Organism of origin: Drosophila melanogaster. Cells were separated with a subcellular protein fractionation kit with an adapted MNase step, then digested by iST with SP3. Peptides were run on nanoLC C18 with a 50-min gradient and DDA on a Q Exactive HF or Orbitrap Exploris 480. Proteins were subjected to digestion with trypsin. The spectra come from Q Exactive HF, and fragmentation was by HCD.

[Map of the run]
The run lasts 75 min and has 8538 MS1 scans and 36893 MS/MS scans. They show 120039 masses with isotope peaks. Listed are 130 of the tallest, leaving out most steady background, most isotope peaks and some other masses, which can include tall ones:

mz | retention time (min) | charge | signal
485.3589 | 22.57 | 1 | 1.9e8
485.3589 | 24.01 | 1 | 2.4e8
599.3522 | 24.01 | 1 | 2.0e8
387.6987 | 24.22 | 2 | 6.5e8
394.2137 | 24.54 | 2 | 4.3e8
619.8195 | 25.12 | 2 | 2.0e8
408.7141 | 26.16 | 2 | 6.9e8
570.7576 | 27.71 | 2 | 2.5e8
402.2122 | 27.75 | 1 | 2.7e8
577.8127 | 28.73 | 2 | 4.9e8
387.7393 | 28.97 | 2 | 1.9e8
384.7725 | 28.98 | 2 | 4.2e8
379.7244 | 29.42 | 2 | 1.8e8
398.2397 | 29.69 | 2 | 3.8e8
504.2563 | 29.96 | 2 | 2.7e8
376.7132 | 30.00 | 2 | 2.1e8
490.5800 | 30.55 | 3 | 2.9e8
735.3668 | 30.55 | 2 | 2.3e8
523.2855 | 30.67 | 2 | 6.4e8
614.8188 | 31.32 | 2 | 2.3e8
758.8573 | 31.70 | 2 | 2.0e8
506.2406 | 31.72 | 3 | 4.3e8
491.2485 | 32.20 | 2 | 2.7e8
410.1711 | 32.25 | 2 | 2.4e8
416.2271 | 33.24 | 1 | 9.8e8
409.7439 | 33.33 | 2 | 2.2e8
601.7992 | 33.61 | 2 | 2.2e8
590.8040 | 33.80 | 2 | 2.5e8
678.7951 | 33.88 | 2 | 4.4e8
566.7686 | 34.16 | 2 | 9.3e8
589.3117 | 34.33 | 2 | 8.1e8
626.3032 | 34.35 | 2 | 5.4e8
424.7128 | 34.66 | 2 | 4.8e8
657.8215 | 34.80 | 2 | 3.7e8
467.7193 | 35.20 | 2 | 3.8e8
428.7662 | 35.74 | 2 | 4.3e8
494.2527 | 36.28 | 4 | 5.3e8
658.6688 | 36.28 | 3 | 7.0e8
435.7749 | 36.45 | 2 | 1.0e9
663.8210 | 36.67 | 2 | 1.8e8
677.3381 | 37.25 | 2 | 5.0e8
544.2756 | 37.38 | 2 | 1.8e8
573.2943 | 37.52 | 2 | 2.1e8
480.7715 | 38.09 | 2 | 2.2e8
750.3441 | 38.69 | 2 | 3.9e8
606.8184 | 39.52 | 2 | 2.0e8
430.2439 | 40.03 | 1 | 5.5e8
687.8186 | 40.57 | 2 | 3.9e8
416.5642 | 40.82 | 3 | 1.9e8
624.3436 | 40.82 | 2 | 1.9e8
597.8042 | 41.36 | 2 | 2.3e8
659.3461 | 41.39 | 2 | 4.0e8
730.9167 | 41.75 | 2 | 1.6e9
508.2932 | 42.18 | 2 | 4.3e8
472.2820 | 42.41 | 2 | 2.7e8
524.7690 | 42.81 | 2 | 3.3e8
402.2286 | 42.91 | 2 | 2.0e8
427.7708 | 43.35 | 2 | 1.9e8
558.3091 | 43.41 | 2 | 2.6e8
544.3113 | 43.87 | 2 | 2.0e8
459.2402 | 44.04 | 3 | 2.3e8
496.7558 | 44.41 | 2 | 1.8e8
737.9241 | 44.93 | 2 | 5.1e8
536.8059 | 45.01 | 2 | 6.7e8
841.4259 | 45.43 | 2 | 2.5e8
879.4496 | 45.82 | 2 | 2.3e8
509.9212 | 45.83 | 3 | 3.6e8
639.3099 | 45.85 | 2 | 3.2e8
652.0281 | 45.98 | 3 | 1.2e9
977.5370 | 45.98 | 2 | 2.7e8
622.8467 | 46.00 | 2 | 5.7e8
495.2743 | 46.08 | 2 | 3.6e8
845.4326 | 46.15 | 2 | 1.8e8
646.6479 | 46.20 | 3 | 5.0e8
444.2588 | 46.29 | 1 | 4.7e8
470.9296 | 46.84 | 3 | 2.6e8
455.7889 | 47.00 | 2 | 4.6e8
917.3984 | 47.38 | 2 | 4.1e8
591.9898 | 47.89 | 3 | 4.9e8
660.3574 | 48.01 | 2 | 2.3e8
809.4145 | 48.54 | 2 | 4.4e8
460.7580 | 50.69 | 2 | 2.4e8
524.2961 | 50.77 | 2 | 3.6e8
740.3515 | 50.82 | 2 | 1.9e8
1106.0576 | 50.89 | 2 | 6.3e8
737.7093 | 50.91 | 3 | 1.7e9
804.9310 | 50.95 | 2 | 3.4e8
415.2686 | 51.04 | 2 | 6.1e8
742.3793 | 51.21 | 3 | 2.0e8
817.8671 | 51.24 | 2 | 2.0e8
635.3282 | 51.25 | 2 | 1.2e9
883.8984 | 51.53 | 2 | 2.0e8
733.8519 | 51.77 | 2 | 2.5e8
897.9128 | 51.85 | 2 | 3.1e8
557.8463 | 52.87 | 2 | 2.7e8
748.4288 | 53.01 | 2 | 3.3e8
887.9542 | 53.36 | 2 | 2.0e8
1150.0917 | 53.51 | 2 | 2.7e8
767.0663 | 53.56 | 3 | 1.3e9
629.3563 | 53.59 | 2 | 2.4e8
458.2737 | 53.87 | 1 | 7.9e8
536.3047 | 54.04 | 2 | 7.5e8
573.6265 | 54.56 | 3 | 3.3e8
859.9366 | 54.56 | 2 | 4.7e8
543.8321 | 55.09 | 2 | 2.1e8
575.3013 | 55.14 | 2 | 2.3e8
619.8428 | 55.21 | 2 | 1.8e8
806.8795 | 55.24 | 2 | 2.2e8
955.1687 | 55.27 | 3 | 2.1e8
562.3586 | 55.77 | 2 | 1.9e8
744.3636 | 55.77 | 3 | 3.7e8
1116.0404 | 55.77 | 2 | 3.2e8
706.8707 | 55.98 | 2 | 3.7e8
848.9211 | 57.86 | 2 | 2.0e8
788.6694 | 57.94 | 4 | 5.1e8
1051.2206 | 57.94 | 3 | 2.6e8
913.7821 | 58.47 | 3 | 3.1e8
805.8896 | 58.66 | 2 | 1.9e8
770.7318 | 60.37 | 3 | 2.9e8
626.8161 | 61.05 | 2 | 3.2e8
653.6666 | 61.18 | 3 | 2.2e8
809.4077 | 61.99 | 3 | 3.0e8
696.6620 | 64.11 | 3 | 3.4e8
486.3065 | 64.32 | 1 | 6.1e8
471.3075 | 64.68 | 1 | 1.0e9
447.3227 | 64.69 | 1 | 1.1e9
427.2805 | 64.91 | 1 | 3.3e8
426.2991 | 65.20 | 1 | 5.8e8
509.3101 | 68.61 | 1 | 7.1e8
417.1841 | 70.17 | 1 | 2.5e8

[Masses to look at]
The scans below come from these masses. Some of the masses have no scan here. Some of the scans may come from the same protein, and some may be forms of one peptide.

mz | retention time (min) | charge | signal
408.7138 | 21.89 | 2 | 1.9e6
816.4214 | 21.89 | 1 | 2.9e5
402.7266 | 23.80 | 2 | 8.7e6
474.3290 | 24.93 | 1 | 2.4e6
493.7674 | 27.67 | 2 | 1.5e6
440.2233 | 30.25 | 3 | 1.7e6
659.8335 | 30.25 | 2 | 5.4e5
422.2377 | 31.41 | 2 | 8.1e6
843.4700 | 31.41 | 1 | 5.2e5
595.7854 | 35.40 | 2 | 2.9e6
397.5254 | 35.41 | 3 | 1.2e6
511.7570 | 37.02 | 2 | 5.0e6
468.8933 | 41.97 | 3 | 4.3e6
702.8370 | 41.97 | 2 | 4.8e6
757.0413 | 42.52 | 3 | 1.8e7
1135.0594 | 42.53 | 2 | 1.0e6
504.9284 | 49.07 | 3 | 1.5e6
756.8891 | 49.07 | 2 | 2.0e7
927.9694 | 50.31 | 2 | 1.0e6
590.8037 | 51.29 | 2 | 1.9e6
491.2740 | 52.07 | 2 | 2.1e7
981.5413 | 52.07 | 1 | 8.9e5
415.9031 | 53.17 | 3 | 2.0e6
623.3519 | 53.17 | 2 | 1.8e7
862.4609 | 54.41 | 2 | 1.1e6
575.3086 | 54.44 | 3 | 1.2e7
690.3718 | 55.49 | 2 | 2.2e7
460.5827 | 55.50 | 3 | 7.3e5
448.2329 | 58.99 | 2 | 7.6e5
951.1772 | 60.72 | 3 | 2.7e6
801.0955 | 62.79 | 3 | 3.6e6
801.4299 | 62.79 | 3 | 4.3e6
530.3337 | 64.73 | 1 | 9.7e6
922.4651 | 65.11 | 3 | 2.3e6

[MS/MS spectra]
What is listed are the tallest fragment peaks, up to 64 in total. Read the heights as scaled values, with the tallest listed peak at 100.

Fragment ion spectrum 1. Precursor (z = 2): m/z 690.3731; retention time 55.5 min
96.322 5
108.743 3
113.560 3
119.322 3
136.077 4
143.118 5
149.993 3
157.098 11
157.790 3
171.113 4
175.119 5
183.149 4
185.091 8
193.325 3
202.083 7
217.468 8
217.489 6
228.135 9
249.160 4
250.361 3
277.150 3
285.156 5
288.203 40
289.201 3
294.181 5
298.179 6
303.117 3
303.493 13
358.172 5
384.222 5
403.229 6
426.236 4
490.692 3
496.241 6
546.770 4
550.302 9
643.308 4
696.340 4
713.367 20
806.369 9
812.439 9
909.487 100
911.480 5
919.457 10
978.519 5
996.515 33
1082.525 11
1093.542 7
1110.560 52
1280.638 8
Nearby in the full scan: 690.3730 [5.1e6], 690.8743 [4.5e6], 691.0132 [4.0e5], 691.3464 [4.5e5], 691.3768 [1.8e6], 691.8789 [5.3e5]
Candidate peptides:
1. VGINSPVYFDLR - 0.99
Annotated peaks: 909.487 y7 | 1110.560 y9 | 288.203 y2 | 996.515 y8 | 713.367 y5 | 157.098 b2 | 812.439 y6 | 228.135 int. IN | 550.302 y4 | 185.091 int. SP | 202.083 int. NS | 1093.542 y9-NH3 | 403.229 y3 | 175.119 y1 | 978.519 y8-H2O | 285.156 int. GIN | 143.118 int. GI-CO | 384.222 b4 | 546.770 y9-H2O²⁺ | 171.113 int. GI | 136.077 imm. Y | 696.340 y5-NH3

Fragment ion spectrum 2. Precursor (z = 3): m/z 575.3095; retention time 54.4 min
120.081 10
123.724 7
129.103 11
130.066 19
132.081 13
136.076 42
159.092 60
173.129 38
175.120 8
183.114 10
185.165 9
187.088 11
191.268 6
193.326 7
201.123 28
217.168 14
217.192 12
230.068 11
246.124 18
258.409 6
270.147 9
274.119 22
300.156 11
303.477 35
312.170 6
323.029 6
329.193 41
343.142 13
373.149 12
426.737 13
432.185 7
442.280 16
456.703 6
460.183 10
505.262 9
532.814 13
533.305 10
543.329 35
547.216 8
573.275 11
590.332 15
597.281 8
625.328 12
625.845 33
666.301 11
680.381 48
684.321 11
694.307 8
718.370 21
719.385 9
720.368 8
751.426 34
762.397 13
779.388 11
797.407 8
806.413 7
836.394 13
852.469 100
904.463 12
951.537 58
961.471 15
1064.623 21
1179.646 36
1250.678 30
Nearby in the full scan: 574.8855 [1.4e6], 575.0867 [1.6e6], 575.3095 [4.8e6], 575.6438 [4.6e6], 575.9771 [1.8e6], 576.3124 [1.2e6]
Candidate peptides:
1. ISSWADLVTAHTLPGR - 0.99
Annotated peaks: 852.469 y8 | 159.092 imm. W | 951.537 y9 | 680.381 y6 | 329.193 y3 | 173.129 a2 | 1179.646 y11 | 543.329 y5 | 751.426 y7 | 625.845 y12²⁺ | 1250.678 y12 | 201.123 b2 | 274.119 int. SW | 1064.623 y10 | 246.124 int. SW-CO | 442.280 y4 | 590.332 y11²⁺ | 532.814 y10²⁺ | 762.397 y14²⁺ | 426.737 y8²⁺ | 373.149 int. WAD | 300.156 int. ADL | 460.183 int. SWAD | 183.114 b2-H2O | 270.147 b3-H2O | 797.407 y15-NH3²⁺ | 175.120 y1 | 432.185 int. SSWA | 312.170 y3-NH3

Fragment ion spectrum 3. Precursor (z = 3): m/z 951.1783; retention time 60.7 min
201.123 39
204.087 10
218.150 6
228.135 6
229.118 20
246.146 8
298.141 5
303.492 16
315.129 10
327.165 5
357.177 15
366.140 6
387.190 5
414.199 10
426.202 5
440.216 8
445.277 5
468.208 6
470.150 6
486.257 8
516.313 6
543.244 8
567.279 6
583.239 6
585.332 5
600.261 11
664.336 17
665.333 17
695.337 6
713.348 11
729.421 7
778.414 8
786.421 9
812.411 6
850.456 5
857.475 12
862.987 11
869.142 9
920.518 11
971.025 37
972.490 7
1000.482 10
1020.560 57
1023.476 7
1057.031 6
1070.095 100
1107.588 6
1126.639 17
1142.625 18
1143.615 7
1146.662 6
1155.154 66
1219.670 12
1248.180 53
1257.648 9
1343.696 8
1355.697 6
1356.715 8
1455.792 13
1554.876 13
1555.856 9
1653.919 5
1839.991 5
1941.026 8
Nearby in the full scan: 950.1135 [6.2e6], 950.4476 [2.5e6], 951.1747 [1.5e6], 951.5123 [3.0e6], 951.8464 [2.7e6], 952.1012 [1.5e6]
Candidate peptides:
1. DLQGEGIVVTDAVVVVDREQGGVANIAK - 0.99
Annotated peaks: 1070.095 y21²⁺ | 1155.154 y23²⁺ | 1020.560 y20²⁺ | 1248.180 y25²⁺ | 201.123 a2 | 971.025 y19²⁺ | 229.118 b2 | 1142.625 y11 | 1126.639 y22²⁺ | 357.177 b3 | 1554.876 y15 | 1455.792 y14 | 1219.670 y24²⁺ | 857.475 y9 | 600.261 b6 | 862.987 y17²⁺ | 713.348 b7 | 414.199 b4 | 315.129 int. QGE | 1257.648 y12 | 1941.026 y19 | 1356.715 y13 | 543.244 b5 | 729.421 y8 | 218.150 y2 | 583.239 b6-NH3 | 516.313 y5 | 695.337 b7-H2O | 228.135 int. NI | 812.411 b8 | 445.277 y4 | 1839.991 y18 | 1653.919 y16 | 387.190 int. VTDA

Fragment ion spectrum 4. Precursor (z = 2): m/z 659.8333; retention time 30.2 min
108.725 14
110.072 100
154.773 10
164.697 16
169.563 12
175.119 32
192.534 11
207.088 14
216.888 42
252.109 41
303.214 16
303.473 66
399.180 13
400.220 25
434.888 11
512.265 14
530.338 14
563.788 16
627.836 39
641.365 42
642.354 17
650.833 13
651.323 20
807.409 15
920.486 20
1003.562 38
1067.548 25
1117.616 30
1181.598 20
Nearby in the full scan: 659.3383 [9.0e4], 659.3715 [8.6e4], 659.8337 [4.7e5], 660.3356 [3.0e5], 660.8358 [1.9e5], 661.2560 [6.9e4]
Candidate peptides:
1. HNFLLM(+15.99)EDRK - 0.99
Annotated peaks: 110.072 imm. H | 252.109 b2 | 627.836 p-CH4SO²⁺ | 1003.562 y8-CH4SO | 1067.548 y8 | 651.323 p-NH3²⁺ | 1181.598 y9 | 920.486 y7 | 303.214 y2 | 807.409 y6 | 512.265 b4 | 399.180 b3 | 650.833 p-H2O²⁺

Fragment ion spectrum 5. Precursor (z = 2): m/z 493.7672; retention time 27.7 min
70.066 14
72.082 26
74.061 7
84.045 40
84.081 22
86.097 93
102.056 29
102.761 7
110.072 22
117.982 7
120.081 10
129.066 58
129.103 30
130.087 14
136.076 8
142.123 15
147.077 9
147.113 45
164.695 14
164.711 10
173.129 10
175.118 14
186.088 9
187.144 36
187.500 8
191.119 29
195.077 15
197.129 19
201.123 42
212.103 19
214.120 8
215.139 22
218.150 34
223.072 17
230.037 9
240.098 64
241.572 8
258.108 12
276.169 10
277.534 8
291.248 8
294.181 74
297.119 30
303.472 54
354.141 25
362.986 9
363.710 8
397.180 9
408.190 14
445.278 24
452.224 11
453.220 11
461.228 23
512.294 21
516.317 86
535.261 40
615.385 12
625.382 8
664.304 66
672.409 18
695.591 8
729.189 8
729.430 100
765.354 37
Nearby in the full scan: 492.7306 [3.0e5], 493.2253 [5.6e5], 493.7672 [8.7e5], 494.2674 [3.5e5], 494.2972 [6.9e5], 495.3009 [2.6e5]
Against scan 3, the neutral mass is about 1864.99 Da lighter. The peaks in common include that scan's y2, y4, y5 and y8.
Candidate peptides:
1. EQGGVANIAK - 0.99
Annotated peaks: 729.430 y8 | 86.097 imm. L/I | 516.317 y5 | 240.098 b2-H2O | 147.113 y1 | 201.123 y2-NH3 | 84.045 imm. E-H2O | 218.150 y2 | 129.103 y1-H2O | 297.119 b3-H2O | 102.056 a1 | 72.082 imm. V | 354.141 b4-H2O | 445.278 y4 | 84.081 imm. K-NH3 | 672.409 y7 | 130.087 y1-NH3 | 615.385 y6 | 258.108 b2 | 186.088 int. QG | 214.120 int. GGV

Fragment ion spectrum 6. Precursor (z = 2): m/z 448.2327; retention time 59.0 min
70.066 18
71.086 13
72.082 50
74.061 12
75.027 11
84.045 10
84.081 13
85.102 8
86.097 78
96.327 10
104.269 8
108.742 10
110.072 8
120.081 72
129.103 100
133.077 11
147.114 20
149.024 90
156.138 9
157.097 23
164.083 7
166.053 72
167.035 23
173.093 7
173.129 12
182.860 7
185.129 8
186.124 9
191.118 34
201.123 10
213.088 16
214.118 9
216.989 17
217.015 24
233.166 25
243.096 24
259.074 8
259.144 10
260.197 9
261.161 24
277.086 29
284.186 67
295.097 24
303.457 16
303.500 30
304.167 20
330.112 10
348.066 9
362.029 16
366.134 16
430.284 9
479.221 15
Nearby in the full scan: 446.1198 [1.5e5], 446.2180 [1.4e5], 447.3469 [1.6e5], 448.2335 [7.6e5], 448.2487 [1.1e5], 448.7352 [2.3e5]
Candidate peptides:
1. GVFLLAEM(+15.99) - 0.99
Annotated peaks: 129.103 a2 | 86.097 imm. L/I | 166.053 y1 | 120.081 imm. F | 72.082 imm. V | 277.086 y2-H2O | 233.166 int. FL-CO | 261.161 int. FL | 295.097 y2 | 157.097 b2 | 304.167 b3 | 366.134 y3 | 479.221 y4 | 84.045 imm. E-H2O | 185.129 int. LA

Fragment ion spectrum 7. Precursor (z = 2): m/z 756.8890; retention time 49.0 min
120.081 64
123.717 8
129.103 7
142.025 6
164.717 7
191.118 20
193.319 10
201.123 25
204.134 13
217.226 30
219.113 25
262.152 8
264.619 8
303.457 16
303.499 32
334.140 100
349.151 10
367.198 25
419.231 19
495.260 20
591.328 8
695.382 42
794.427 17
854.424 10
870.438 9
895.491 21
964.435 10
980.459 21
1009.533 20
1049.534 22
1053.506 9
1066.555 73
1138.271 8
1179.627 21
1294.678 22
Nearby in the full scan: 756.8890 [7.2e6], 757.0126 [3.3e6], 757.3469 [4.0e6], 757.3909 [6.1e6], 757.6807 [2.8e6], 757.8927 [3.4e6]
Candidate peptides:
1. FADIGNTVSLQYGK - 0.99
Annotated peaks: 334.140 b3 | 1066.555 y10 | 120.081 imm. F | 695.382 y6 | 367.198 y3 | 219.113 b2 | 201.123 int. TV | 1294.678 y12 | 1049.534 y10-NH3 | 895.491 y8 | 1179.627 y11 | 191.118 a2 | 495.260 y4 | 1009.533 y9 | 204.134 y2 | 349.151 int. QYG | 129.103 y1-H2O

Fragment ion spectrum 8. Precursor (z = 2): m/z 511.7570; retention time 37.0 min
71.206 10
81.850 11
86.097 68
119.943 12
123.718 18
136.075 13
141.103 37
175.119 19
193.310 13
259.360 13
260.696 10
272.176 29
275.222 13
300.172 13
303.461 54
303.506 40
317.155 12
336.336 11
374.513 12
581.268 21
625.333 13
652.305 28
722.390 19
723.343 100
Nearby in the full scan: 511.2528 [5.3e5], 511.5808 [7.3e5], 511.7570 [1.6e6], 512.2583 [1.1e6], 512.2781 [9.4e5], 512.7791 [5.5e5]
Candidate peptides:
1. LWAAYQDR - 0.99
Annotated peaks: 723.343 y6 | 86.097 imm. L/I | 272.176 a2 | 652.305 y5 | 581.268 y4 | 175.119 y1 | 136.075 imm. Y | 300.172 b2

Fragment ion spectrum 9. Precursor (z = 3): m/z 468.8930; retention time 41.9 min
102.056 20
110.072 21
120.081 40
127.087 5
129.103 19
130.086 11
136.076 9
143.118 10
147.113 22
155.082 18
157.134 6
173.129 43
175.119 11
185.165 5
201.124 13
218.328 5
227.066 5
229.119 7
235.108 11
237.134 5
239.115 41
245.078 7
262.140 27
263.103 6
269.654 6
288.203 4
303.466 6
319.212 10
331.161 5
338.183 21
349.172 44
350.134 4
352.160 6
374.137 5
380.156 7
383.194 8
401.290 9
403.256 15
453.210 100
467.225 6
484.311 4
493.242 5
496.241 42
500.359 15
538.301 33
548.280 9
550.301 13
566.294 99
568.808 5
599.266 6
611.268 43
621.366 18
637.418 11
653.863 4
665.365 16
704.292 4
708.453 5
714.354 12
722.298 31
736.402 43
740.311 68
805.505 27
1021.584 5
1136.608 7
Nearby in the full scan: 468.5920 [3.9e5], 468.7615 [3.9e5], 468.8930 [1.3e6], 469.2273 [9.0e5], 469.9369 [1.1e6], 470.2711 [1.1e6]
Candidate peptides:
1. THVDIVEDFSDK - 0.99
Annotated peaks: 453.210 b4 | 566.294 b5 | 740.311 y6 | 349.172 y3 | 611.268 y5 | 496.241 y4 | 239.115 b2 | 120.081 imm. F | 538.301 a5 | 722.298 y6-H2O | 262.140 y2 | 147.113 y1 | 110.072 imm. H | 338.183 b3 | 102.056 imm. E | 129.103 y1-H2O | 665.365 b6 | 201.124 int. DI-CO | 235.108 int. FS | 130.086 y1-NH3 | 548.280 b5-H2O | 245.078 int. ED | 229.119 int. DI | 352.160 int. HVD | 263.103 int. DF | 227.066 int. ED-H2O | 331.161 y3-H2O | 237.134 int. HV | 350.134 int. DFS

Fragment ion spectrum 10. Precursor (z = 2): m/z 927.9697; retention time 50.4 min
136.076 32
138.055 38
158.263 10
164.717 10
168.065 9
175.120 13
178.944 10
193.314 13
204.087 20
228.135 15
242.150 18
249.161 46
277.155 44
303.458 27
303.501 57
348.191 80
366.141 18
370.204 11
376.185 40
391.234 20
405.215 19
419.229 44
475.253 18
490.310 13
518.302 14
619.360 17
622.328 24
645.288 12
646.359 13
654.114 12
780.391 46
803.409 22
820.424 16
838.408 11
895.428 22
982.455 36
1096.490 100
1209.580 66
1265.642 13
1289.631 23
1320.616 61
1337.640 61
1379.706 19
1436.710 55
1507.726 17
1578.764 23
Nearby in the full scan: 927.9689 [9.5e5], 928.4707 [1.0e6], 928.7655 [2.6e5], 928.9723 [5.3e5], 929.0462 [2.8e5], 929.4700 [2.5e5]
Candidate peptides:
1. YIAAVQINSDGTFVGGDK - 0.99
Annotated peaks: 1096.490 y11 | 348.191 b3 | 1209.580 y12 | 1337.640 y13 | 1320.616 y13-NH3 | 1436.710 y14 | 249.161 a2 | 780.391 y8 | 277.155 b2 | 419.229 b4 | 376.185 y4 | 982.455 y10 | 136.076 imm. Y | 622.328 y6 | 1578.764 y16 | 895.428 y9 | 391.234 a4 | 405.215 int. GTFV | 475.253 y5 | 242.150 int. QI | 1507.726 y15 | 228.135 int. VQ | 518.302 b5 | 646.359 b6

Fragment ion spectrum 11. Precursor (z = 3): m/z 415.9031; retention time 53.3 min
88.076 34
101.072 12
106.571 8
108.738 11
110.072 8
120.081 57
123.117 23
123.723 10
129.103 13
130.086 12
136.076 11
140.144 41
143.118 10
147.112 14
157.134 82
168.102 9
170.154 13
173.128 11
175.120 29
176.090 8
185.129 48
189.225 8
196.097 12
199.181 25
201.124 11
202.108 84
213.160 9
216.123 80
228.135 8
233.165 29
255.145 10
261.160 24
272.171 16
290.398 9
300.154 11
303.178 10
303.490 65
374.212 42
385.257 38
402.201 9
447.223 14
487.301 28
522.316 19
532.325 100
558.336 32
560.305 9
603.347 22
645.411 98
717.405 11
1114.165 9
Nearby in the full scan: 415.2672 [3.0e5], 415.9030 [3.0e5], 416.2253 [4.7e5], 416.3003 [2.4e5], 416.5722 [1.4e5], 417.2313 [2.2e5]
Candidate peptides:
1. FIADLQALAQR - 0.99
Annotated peaks: 120.081 imm. F | 374.212 y3 | 558.336 y5 | 233.165 a2 | 175.120 y1 | 487.301 y4 | 261.160 b2 | 447.223 b4 | 101.072 imm. Q | 300.154 int. IAD | 303.178 y2 | 560.305 b5

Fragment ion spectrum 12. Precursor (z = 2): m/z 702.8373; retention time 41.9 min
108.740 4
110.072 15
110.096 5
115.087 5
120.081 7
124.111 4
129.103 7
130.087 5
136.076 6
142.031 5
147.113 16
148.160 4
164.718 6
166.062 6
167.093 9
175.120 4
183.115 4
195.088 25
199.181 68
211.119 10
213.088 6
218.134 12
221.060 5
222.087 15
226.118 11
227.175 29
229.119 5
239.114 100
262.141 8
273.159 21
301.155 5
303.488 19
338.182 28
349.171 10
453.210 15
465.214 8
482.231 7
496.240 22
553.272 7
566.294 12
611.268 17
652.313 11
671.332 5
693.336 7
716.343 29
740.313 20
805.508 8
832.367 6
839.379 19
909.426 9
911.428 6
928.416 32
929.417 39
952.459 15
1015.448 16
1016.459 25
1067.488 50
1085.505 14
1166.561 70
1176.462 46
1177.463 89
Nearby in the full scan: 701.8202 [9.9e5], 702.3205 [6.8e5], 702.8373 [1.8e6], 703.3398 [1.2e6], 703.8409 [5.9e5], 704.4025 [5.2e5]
Same neutral mass as scan 9, in a different charge state and at about the same time. Recurring here: scan 9's b4, b5, y1, y2, y3, y4, y5 and y6.
Candidate peptides:
1. THVDIVEDFSDK - 0.99
Annotated peaks: 239.114 b2 | 1166.561 y10 | 1067.488 y9 | 338.182 b3 | 496.240 y4 | 740.313 y6 | 839.379 y7 | 611.268 y5 | 147.113 y1 | 952.459 y8 | 453.210 b4 | 110.072 imm. H | 566.294 b5 | 652.313 y11²⁺ | 349.171 y3 | 211.119 a2 | 909.426 b8 | 262.141 y2 | 129.103 y1-H2O | 120.081 imm. F | 130.087 y1-NH3 | 229.119 int. DI

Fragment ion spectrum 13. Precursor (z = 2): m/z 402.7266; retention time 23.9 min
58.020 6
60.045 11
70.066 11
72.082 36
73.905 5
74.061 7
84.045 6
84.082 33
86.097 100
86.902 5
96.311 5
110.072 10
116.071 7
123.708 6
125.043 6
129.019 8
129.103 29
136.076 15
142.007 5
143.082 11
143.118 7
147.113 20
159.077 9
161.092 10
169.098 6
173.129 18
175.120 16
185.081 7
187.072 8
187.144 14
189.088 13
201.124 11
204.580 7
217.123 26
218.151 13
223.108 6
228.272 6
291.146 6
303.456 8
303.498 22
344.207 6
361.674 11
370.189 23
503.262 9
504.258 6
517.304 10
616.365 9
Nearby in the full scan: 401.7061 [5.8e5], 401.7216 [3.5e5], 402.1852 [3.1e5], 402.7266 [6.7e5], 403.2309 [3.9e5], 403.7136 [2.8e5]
Candidate peptides:
1. STVEAVAK - 0.65
2. something unlisted - 0.35
Annotated peaks: 72.082 imm. V | 84.082 imm. K-NH3 | 129.103 y1-H2O | 147.113 y1 | 189.088 b2 | 218.151 y2 | 201.124 y2-NH3 | 60.045 a1 | 161.092 a2 | 517.304 y5 | 616.365 y6 | 74.061 imm. T | 84.045 imm. E-H2O

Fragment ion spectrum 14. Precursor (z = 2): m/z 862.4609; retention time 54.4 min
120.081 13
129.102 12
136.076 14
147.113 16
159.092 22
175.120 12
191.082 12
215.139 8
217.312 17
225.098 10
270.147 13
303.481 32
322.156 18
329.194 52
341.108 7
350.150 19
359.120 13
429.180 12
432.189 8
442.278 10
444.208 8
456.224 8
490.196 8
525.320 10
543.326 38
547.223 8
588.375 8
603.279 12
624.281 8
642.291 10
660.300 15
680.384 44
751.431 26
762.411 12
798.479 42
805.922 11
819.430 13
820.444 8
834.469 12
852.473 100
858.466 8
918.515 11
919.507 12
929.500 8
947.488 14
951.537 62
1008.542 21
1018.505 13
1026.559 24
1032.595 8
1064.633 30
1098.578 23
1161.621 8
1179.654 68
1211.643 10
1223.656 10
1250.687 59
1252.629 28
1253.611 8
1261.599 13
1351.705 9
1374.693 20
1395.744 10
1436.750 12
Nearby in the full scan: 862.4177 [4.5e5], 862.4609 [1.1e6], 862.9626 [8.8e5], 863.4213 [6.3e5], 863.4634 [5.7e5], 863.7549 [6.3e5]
Same neutral mass as scan 2, at another charge and at about the same time. The peaks in common include scan 2's y6, y7, y8, y9, y10, y11, y12 and y14²⁺.
Candidate peptides:
1. ISSWADLVTAHTLPGR - 0.99
Annotated peaks: 852.473 y8 | 1179.654 y11 | 951.537 y9 | 1250.687 y12 | 329.194 y3 | 680.384 y6 | 543.326 y5 | 1064.633 y10 | 751.431 y7 | 159.092 imm. W | 660.300 b6 | 270.147 b3-H2O | 175.120 y1 | 762.411 y14²⁺ | 834.469 y8-H2O | 1436.750 y13 | 805.922 y15²⁺ | 1395.744 b13 | 525.320 y5-H2O | 442.278 y4 | 642.291 b6-H2O | 456.224 b4-H2O | 432.189 int. SSWA | 215.139 int. TL

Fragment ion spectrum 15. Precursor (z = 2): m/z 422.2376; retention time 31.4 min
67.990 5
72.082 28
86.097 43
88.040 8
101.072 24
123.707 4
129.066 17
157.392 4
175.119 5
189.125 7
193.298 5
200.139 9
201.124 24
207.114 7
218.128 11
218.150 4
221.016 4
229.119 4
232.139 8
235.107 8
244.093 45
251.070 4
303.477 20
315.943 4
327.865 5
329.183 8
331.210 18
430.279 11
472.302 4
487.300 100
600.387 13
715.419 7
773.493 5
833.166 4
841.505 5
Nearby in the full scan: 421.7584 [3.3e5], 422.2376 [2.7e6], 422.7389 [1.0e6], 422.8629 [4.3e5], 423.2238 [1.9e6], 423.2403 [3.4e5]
Candidate peptides:
1. GADIGVVGR - 0.99
Annotated peaks: 487.300 y5 | 244.093 b3 | 86.097 imm. L/I | 72.082 imm. V | 201.124 int. DI-CO | 101.072 a2 | 331.210 y3 | 129.066 b2 | 600.387 y6 | 430.279 y4 | 232.139 y2 | 88.040 imm. D | 715.419 y7 | 175.119 y1 | 229.119 int. DI

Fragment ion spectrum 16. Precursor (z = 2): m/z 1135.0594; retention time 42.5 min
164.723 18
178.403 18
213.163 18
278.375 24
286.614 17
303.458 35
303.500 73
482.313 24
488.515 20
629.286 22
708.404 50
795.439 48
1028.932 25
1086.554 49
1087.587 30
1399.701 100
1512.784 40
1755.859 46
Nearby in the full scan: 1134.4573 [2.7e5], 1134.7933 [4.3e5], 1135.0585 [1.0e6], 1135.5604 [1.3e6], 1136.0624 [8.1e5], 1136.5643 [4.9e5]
Candidate peptides:
1. IDEGVDQLGQQYQSPEHVVK - 0.90
Annotated peaks: 1399.701 y12 | 708.404 y6 | 1086.554 y9 | 795.439 y7 | 1755.859 y15 | 1512.784 y13 | 482.313 y4 | 629.286 b6

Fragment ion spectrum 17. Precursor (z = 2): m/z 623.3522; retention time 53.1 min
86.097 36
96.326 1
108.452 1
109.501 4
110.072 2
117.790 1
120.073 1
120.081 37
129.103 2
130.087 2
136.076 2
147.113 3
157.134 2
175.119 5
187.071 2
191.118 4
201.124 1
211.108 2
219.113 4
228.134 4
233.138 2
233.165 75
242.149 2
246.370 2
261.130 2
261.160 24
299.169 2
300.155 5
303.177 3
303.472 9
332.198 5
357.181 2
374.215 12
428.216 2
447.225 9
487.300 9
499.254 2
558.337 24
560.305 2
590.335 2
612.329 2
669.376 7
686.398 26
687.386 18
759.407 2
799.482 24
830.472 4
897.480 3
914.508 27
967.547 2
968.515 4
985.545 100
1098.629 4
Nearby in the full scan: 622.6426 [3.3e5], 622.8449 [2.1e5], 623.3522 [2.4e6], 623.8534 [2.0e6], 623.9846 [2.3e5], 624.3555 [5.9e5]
Same neutral mass as scan 11, at another charge and at about the same time. The peaks in common include that scan's b2, b4, b5, y1, y2, y3, y4 and y5.
Candidate peptides:
1. FIADLQALAQR - 0.99
Annotated peaks: 985.545 y9 | 233.165 a2 | 120.081 imm. F | 86.097 imm. L/I | 914.508 y8 | 686.398 y6 | 261.160 b2 | 799.482 y7 | 558.337 y5 | 374.215 y3 | 447.225 b4 | 487.300 y4 | 300.155 int. IAD | 332.198 b3 | 175.119 y1 | 968.515 y9-NH3 | 1098.629 y10 | 897.480 y8-NH3 | 303.177 y2 | 242.149 int. LQ | 560.305 b5 | 428.216 int. ADLQ | 759.407 b7 | 187.071 int. AD

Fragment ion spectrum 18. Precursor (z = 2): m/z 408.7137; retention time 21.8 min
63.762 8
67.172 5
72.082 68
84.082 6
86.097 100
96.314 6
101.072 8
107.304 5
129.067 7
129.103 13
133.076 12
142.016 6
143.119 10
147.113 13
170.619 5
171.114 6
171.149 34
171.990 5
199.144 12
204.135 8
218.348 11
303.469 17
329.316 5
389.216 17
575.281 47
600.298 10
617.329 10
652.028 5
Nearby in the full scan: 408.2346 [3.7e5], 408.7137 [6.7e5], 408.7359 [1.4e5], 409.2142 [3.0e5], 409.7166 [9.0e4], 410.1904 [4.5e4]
Candidate peptides:
1. AGLGEGGAGK - 0.99
Annotated peaks: 86.097 imm. L/I | 575.281 y7 | 389.216 y5 | 147.113 y1 | 129.103 y1-H2O | 143.119 int. GL-CO | 204.135 y2 | 101.072 a2 | 129.067 b2 | 171.114 int. GL | 84.082 imm. K-NH3

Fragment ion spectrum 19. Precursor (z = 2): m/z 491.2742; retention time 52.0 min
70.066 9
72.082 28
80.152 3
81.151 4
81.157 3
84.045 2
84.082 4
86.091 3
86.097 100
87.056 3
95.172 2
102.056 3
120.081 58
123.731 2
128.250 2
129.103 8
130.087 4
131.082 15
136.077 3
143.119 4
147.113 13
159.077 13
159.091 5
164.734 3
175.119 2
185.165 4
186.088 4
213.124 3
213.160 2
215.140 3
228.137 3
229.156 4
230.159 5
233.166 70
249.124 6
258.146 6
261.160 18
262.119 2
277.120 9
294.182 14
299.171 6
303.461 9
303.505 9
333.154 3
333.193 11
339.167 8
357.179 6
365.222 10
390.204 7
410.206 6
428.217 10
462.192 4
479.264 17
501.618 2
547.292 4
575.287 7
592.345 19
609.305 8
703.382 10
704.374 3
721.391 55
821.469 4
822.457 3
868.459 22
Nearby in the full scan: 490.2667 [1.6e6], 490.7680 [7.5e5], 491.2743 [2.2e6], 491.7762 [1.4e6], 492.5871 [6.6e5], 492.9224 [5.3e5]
Candidate peptides:
1. LFEINAFK - 0.99
Annotated peaks: 86.097 imm. L/I | 233.166 a2 | 120.081 imm. F | 721.391 y6 | 868.459 y7 | 592.345 y5 | 261.160 b2 | 479.264 y4 | 294.182 y2 | 147.113 y1 | 365.222 y3 | 703.382 y6-H2O | 428.217 int. EINA | 277.120 int. FE | 129.103 y1-H2O | 339.167 int. EIN-H2O | 390.204 b3 | 357.179 int. EIN | 249.124 int. FE-CO | 299.171 int. INA | 84.082 imm. K-NH3 | 186.088 int. NA | 130.087 y1-NH3 | 87.056 imm. N | 228.137 int. IN | 102.056 imm. E | 84.045 imm. E-H2O

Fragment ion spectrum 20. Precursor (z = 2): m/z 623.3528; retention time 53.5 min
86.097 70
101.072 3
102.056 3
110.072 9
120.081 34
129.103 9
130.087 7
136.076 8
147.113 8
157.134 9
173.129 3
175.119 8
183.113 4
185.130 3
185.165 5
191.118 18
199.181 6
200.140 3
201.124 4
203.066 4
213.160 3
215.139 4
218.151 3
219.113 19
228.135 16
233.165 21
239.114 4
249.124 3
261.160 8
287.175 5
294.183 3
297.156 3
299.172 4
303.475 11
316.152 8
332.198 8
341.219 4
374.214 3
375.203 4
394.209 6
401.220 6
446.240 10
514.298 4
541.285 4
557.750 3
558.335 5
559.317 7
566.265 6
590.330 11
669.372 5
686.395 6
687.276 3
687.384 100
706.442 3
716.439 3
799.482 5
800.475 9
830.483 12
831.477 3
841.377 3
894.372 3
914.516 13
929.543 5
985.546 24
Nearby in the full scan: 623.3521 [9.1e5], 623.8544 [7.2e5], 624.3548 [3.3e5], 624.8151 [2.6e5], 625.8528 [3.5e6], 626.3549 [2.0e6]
The same precursor as scan 17 and at about the same time. Recurring here: scan 17's b3, y1, y3, y5, y6, y7, y8 and y9.
Candidate peptides:
1. FIADLQALAQR - 0.98
Annotated peaks: 86.097 imm. L/I | 120.081 imm. F | 985.546 y9 | 233.165 a2 | 914.516 y8 | 261.160 b2 | 175.119 y1 | 332.198 b3 | 686.395 y6 | 669.372 y6-NH3 | 558.335 y5 | 799.482 y7 | 101.072 imm. Q | 374.214 y3

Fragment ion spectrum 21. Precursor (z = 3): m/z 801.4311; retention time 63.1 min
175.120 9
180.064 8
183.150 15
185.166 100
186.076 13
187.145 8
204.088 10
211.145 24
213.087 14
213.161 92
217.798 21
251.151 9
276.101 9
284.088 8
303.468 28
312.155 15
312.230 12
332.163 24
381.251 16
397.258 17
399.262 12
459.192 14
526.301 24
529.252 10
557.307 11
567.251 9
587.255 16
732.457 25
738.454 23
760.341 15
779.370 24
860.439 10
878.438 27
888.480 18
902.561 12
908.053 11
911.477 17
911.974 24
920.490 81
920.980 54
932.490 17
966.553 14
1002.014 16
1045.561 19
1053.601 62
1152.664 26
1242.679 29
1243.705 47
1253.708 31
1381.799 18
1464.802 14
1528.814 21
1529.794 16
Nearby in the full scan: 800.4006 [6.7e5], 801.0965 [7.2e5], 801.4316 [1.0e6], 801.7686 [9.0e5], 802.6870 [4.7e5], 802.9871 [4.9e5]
Candidate peptides:
1. VIVSYPDVM(+15.99)QTVSDLLVEHIK with an M+1 precursor - 0.98
Annotated peaks: 185.166 a2 | 213.161 b2 | 920.490 y16²⁺ | 1053.601 y9 | 1253.708 y11 | 1152.664 y10 | 911.974 y16-NH3²⁺ | 526.301 y4 | 738.454 y6 | 1528.814 y13 | 888.480 y16-CH4SO²⁺ | 397.258 y3 | 911.477 y16-H2O²⁺ | 587.255 int. PDVM(+15.99)Q | 1002.014 y17²⁺ | 381.251 b4-H2O | 312.155 int. PDV | 213.087 int. PD | 459.192 int. PDVM(+15.99) | 1464.802 y13-CH4SO | 399.262 b4 | 312.230 b3 | 276.101 int. M(+15.99)Q | 251.151 int. HI

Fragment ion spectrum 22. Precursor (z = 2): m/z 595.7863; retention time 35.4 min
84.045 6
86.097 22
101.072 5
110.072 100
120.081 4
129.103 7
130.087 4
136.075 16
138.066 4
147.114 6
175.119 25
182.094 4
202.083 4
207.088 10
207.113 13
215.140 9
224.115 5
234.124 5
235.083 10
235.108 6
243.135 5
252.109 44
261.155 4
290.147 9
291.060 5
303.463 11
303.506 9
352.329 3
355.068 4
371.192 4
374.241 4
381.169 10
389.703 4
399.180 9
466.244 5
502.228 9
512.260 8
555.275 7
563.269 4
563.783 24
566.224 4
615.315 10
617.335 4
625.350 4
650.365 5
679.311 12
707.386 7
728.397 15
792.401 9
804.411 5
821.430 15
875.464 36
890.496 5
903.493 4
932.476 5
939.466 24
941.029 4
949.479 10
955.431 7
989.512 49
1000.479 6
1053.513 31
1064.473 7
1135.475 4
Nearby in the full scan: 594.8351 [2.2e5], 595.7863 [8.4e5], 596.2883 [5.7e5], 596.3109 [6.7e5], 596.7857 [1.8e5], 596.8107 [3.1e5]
Against scan 4, this peptide measures about 128.09 Da lighter. Shared peaks include scan 4's b2, b3 and b4. Moved by the same mass: that scan's y2 to 175.119 (y1 here), y6 to 679.311 (y5 here), y7 to 792.401 (y6 here), y8 to 939.466 (y7 here), y9 to 1053.513 (y8 here).
Candidate peptides:
1. HNFLLM(+15.99)EDR - 0.99
Annotated peaks: 110.072 imm. H | 989.512 y8-CH4SO | 252.109 b2 | 875.464 y7-CH4SO | 1053.513 y8 | 175.119 y1 | 939.466 y7 | 86.097 imm. L/I | 728.397 y6-CH4SO | 679.311 y5 | 381.169 b3-H2O | 615.315 y5-CH4SO | 235.083 b2-NH3 | 502.228 y4-CH4SO | 290.147 y2 | 792.401 y6 | 399.180 b3 | 512.260 b4 | 84.045 imm. E-H2O | 224.115 a2 | 566.224 y4 | 625.350 b5 | 120.081 imm. F

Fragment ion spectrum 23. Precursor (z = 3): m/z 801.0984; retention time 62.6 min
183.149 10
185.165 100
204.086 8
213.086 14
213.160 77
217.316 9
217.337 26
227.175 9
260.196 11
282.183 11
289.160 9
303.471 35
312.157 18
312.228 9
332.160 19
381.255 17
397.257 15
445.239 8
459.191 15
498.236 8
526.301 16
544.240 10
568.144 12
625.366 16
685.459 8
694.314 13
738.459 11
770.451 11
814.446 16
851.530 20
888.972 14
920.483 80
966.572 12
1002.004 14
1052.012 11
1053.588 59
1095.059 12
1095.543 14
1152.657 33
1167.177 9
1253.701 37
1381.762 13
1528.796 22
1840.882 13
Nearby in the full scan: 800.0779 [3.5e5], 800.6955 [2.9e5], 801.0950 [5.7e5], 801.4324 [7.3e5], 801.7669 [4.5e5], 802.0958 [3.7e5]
Candidate peptides:
1. VIVSYPDVM(+15.99)QTVSDLLVEHIK - 0.99
Annotated peaks: 185.165 a2 | 920.483 y16²⁺ | 213.160 b2 | 1053.588 y9 | 1253.701 y11 | 1152.657 y10 | 1528.796 y13 | 851.530 y7 | 312.157 int. PDV | 381.255 b4-H2O | 625.366 y5 | 526.301 y4 | 814.446 y14²⁺ | 397.257 y3 | 459.191 int. PDVM(+15.99) | 1002.004 y17²⁺ | 213.086 int. PD | 1381.762 y12 | 966.572 y8 | 1095.059 y19²⁺ | 738.459 y6 | 260.196 y2 | 227.175 int. LL | 312.228 b3

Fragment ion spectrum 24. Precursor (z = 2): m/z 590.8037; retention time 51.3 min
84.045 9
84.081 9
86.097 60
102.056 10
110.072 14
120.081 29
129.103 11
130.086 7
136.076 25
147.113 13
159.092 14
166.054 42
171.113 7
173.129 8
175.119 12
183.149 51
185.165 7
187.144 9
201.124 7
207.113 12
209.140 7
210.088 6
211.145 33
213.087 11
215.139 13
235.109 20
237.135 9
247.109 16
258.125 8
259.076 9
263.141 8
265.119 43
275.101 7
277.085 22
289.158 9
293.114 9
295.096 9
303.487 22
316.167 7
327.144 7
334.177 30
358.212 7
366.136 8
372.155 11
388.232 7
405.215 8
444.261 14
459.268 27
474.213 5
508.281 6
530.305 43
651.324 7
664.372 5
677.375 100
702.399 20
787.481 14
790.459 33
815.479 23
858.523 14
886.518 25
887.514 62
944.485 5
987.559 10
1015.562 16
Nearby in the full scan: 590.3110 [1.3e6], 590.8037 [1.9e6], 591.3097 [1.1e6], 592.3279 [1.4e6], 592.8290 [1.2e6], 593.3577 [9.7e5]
Candidate peptides:
1. ERGVFLLAEM(+15.99) - 0.35
2. something unlisted - 0.65
Annotated peaks: 86.097 imm. L/I | 166.054 y1 | 120.081 imm. F | 886.518 b8 | 815.479 b7 | 277.085 y2-H2O | 702.399 b6 | 1015.562 b9 | 858.523 a8 | 787.481 a7 | 987.559 a9 | 102.056 a1 | 295.096 y2 | 84.045 imm. E-H2O | 366.136 y3 | 508.281 b9²⁺

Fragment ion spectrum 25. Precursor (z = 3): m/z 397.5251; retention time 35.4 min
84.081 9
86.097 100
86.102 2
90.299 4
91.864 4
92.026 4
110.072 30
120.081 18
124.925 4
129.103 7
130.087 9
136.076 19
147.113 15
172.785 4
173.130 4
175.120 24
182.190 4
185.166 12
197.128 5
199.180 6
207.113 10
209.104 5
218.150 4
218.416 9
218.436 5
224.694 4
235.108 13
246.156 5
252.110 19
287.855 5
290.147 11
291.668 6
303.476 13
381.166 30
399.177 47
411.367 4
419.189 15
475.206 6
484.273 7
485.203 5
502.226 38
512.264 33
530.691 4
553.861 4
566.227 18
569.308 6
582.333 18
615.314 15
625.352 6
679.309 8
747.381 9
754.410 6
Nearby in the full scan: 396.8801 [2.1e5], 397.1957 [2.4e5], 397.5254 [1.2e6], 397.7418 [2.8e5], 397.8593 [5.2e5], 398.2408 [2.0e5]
The same neutral mass as scan 22, at another charge and at about the same time. The peaks in common include scan 22's b2, b3, b4, b5, y1, y2, y4 and y5.
Candidate peptides:
1. HNFLLM(+15.99)EDR - 0.99
Annotated peaks: 86.097 imm. L/I | 399.177 b3 | 502.226 y4-CH4SO | 512.264 b4 | 381.166 b3-H2O | 110.072 imm. H | 175.120 y1 | 252.110 b2 | 120.081 imm. F | 566.227 y4 | 615.314 y5-CH4SO | 419.189 y3 | 290.147 y2 | 679.309 y5 | 625.352 b5

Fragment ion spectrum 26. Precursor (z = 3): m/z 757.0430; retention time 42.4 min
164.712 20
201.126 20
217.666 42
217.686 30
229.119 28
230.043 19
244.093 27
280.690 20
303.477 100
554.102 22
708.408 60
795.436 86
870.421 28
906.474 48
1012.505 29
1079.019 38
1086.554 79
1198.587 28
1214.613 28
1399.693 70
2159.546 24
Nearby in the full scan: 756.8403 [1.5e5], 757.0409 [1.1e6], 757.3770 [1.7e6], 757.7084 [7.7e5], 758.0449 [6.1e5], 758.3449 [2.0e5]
The same neutral mass as scan 16, at another charge and at about the same time. Shared peaks include scan 16's y6, y7, y9 and y12.
Candidate peptides:
1. IDEGVDQLGQQYQSPEHVVK - 0.90
Annotated peaks: 795.436 y7 | 1086.554 y9 | 1399.693 y12 | 708.408 y6 | 906.474 y8-NH3 | 1012.505 y18-NH3²⁺ | 229.119 b2 | 1214.613 y10 | 870.421 b8 | 244.093 int. DQ | 201.126 a2

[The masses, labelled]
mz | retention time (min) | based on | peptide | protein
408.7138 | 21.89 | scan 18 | AGLGEGGAGK | r-l
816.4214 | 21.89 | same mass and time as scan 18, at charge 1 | AGLGEGGAGK | r-l
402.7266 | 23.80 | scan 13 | STVEAVAK (uncertain) | r-l, if the peptide is right
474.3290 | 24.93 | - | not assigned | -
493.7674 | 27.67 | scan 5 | EQGGVANIAK | r-l
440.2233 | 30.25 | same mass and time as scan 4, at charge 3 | HNFLLM(+15.99)EDRK | r-l
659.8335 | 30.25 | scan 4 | HNFLLM(+15.99)EDRK | r-l
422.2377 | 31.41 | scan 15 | GADIGVVGR | r-l
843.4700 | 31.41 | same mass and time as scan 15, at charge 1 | GADIGVVGR | r-l
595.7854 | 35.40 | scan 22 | HNFLLM(+15.99)EDR | r-l
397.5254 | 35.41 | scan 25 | HNFLLM(+15.99)EDR | r-l
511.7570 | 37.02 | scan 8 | LWAAYQDR | r-l
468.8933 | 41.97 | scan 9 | THVDIVEDFSDK | r-l
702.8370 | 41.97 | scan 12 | THVDIVEDFSDK | r-l
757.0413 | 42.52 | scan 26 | IDEGVDQLGQQYQSPEHVVK | r-l
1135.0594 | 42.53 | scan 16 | IDEGVDQLGQQYQSPEHVVK | r-l
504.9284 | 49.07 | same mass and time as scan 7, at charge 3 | FADIGNTVSLQYGK | r-l
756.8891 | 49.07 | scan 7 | FADIGNTVSLQYGK | r-l
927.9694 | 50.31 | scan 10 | YIAAVQINSDGTFVGGDK | r-l
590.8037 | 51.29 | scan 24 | ERGVFLLAEM(+15.99) (only a guess) | r-l, if the peptide is right
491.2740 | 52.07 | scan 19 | LFEINAFK | r-l
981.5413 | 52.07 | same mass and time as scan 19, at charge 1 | LFEINAFK | r-l
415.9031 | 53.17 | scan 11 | FIADLQALAQR | r-l
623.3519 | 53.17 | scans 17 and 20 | FIADLQALAQR | r-l
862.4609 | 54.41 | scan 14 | ISSWADLVTAHTLPGR | r-l
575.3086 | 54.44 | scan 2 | ISSWADLVTAHTLPGR | r-l
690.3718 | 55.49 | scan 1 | VGINSPVYFDLR | r-l
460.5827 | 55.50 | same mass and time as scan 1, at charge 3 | VGINSPVYFDLR | r-l
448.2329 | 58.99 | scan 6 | GVFLLAEM(+15.99) | r-l
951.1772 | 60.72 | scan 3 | DLQGEGIVVTDAVVVVDREQGGVANIAK | r-l
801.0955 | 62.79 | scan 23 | VIVSYPDVM(+15.99)QTVSDLLVEHIK | r-l
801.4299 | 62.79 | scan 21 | VIVSYPDVM(+15.99)QTVSDLLVEHIK with an M+1 precursor | r-l
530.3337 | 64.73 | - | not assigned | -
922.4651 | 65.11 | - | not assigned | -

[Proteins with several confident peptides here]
- Scans 1, 2, 3, 4, 5, 6, 7, 8, 9, 10, 11, 12, 14, 15, 16, 17, 18, 19, 20, 21, 22, 23, 25 and 26: 17 peptides of Uridine 5'-monophosphate synthase (r-l, Q01637). These scans cover residues 16-23, 31-63, 139-166, 201-218, 288-334, 339-354, 362-371, 374-381, 434-453, 456-464 and 483-490 of its 493 residues. Scans 13 and 24 may belong here too.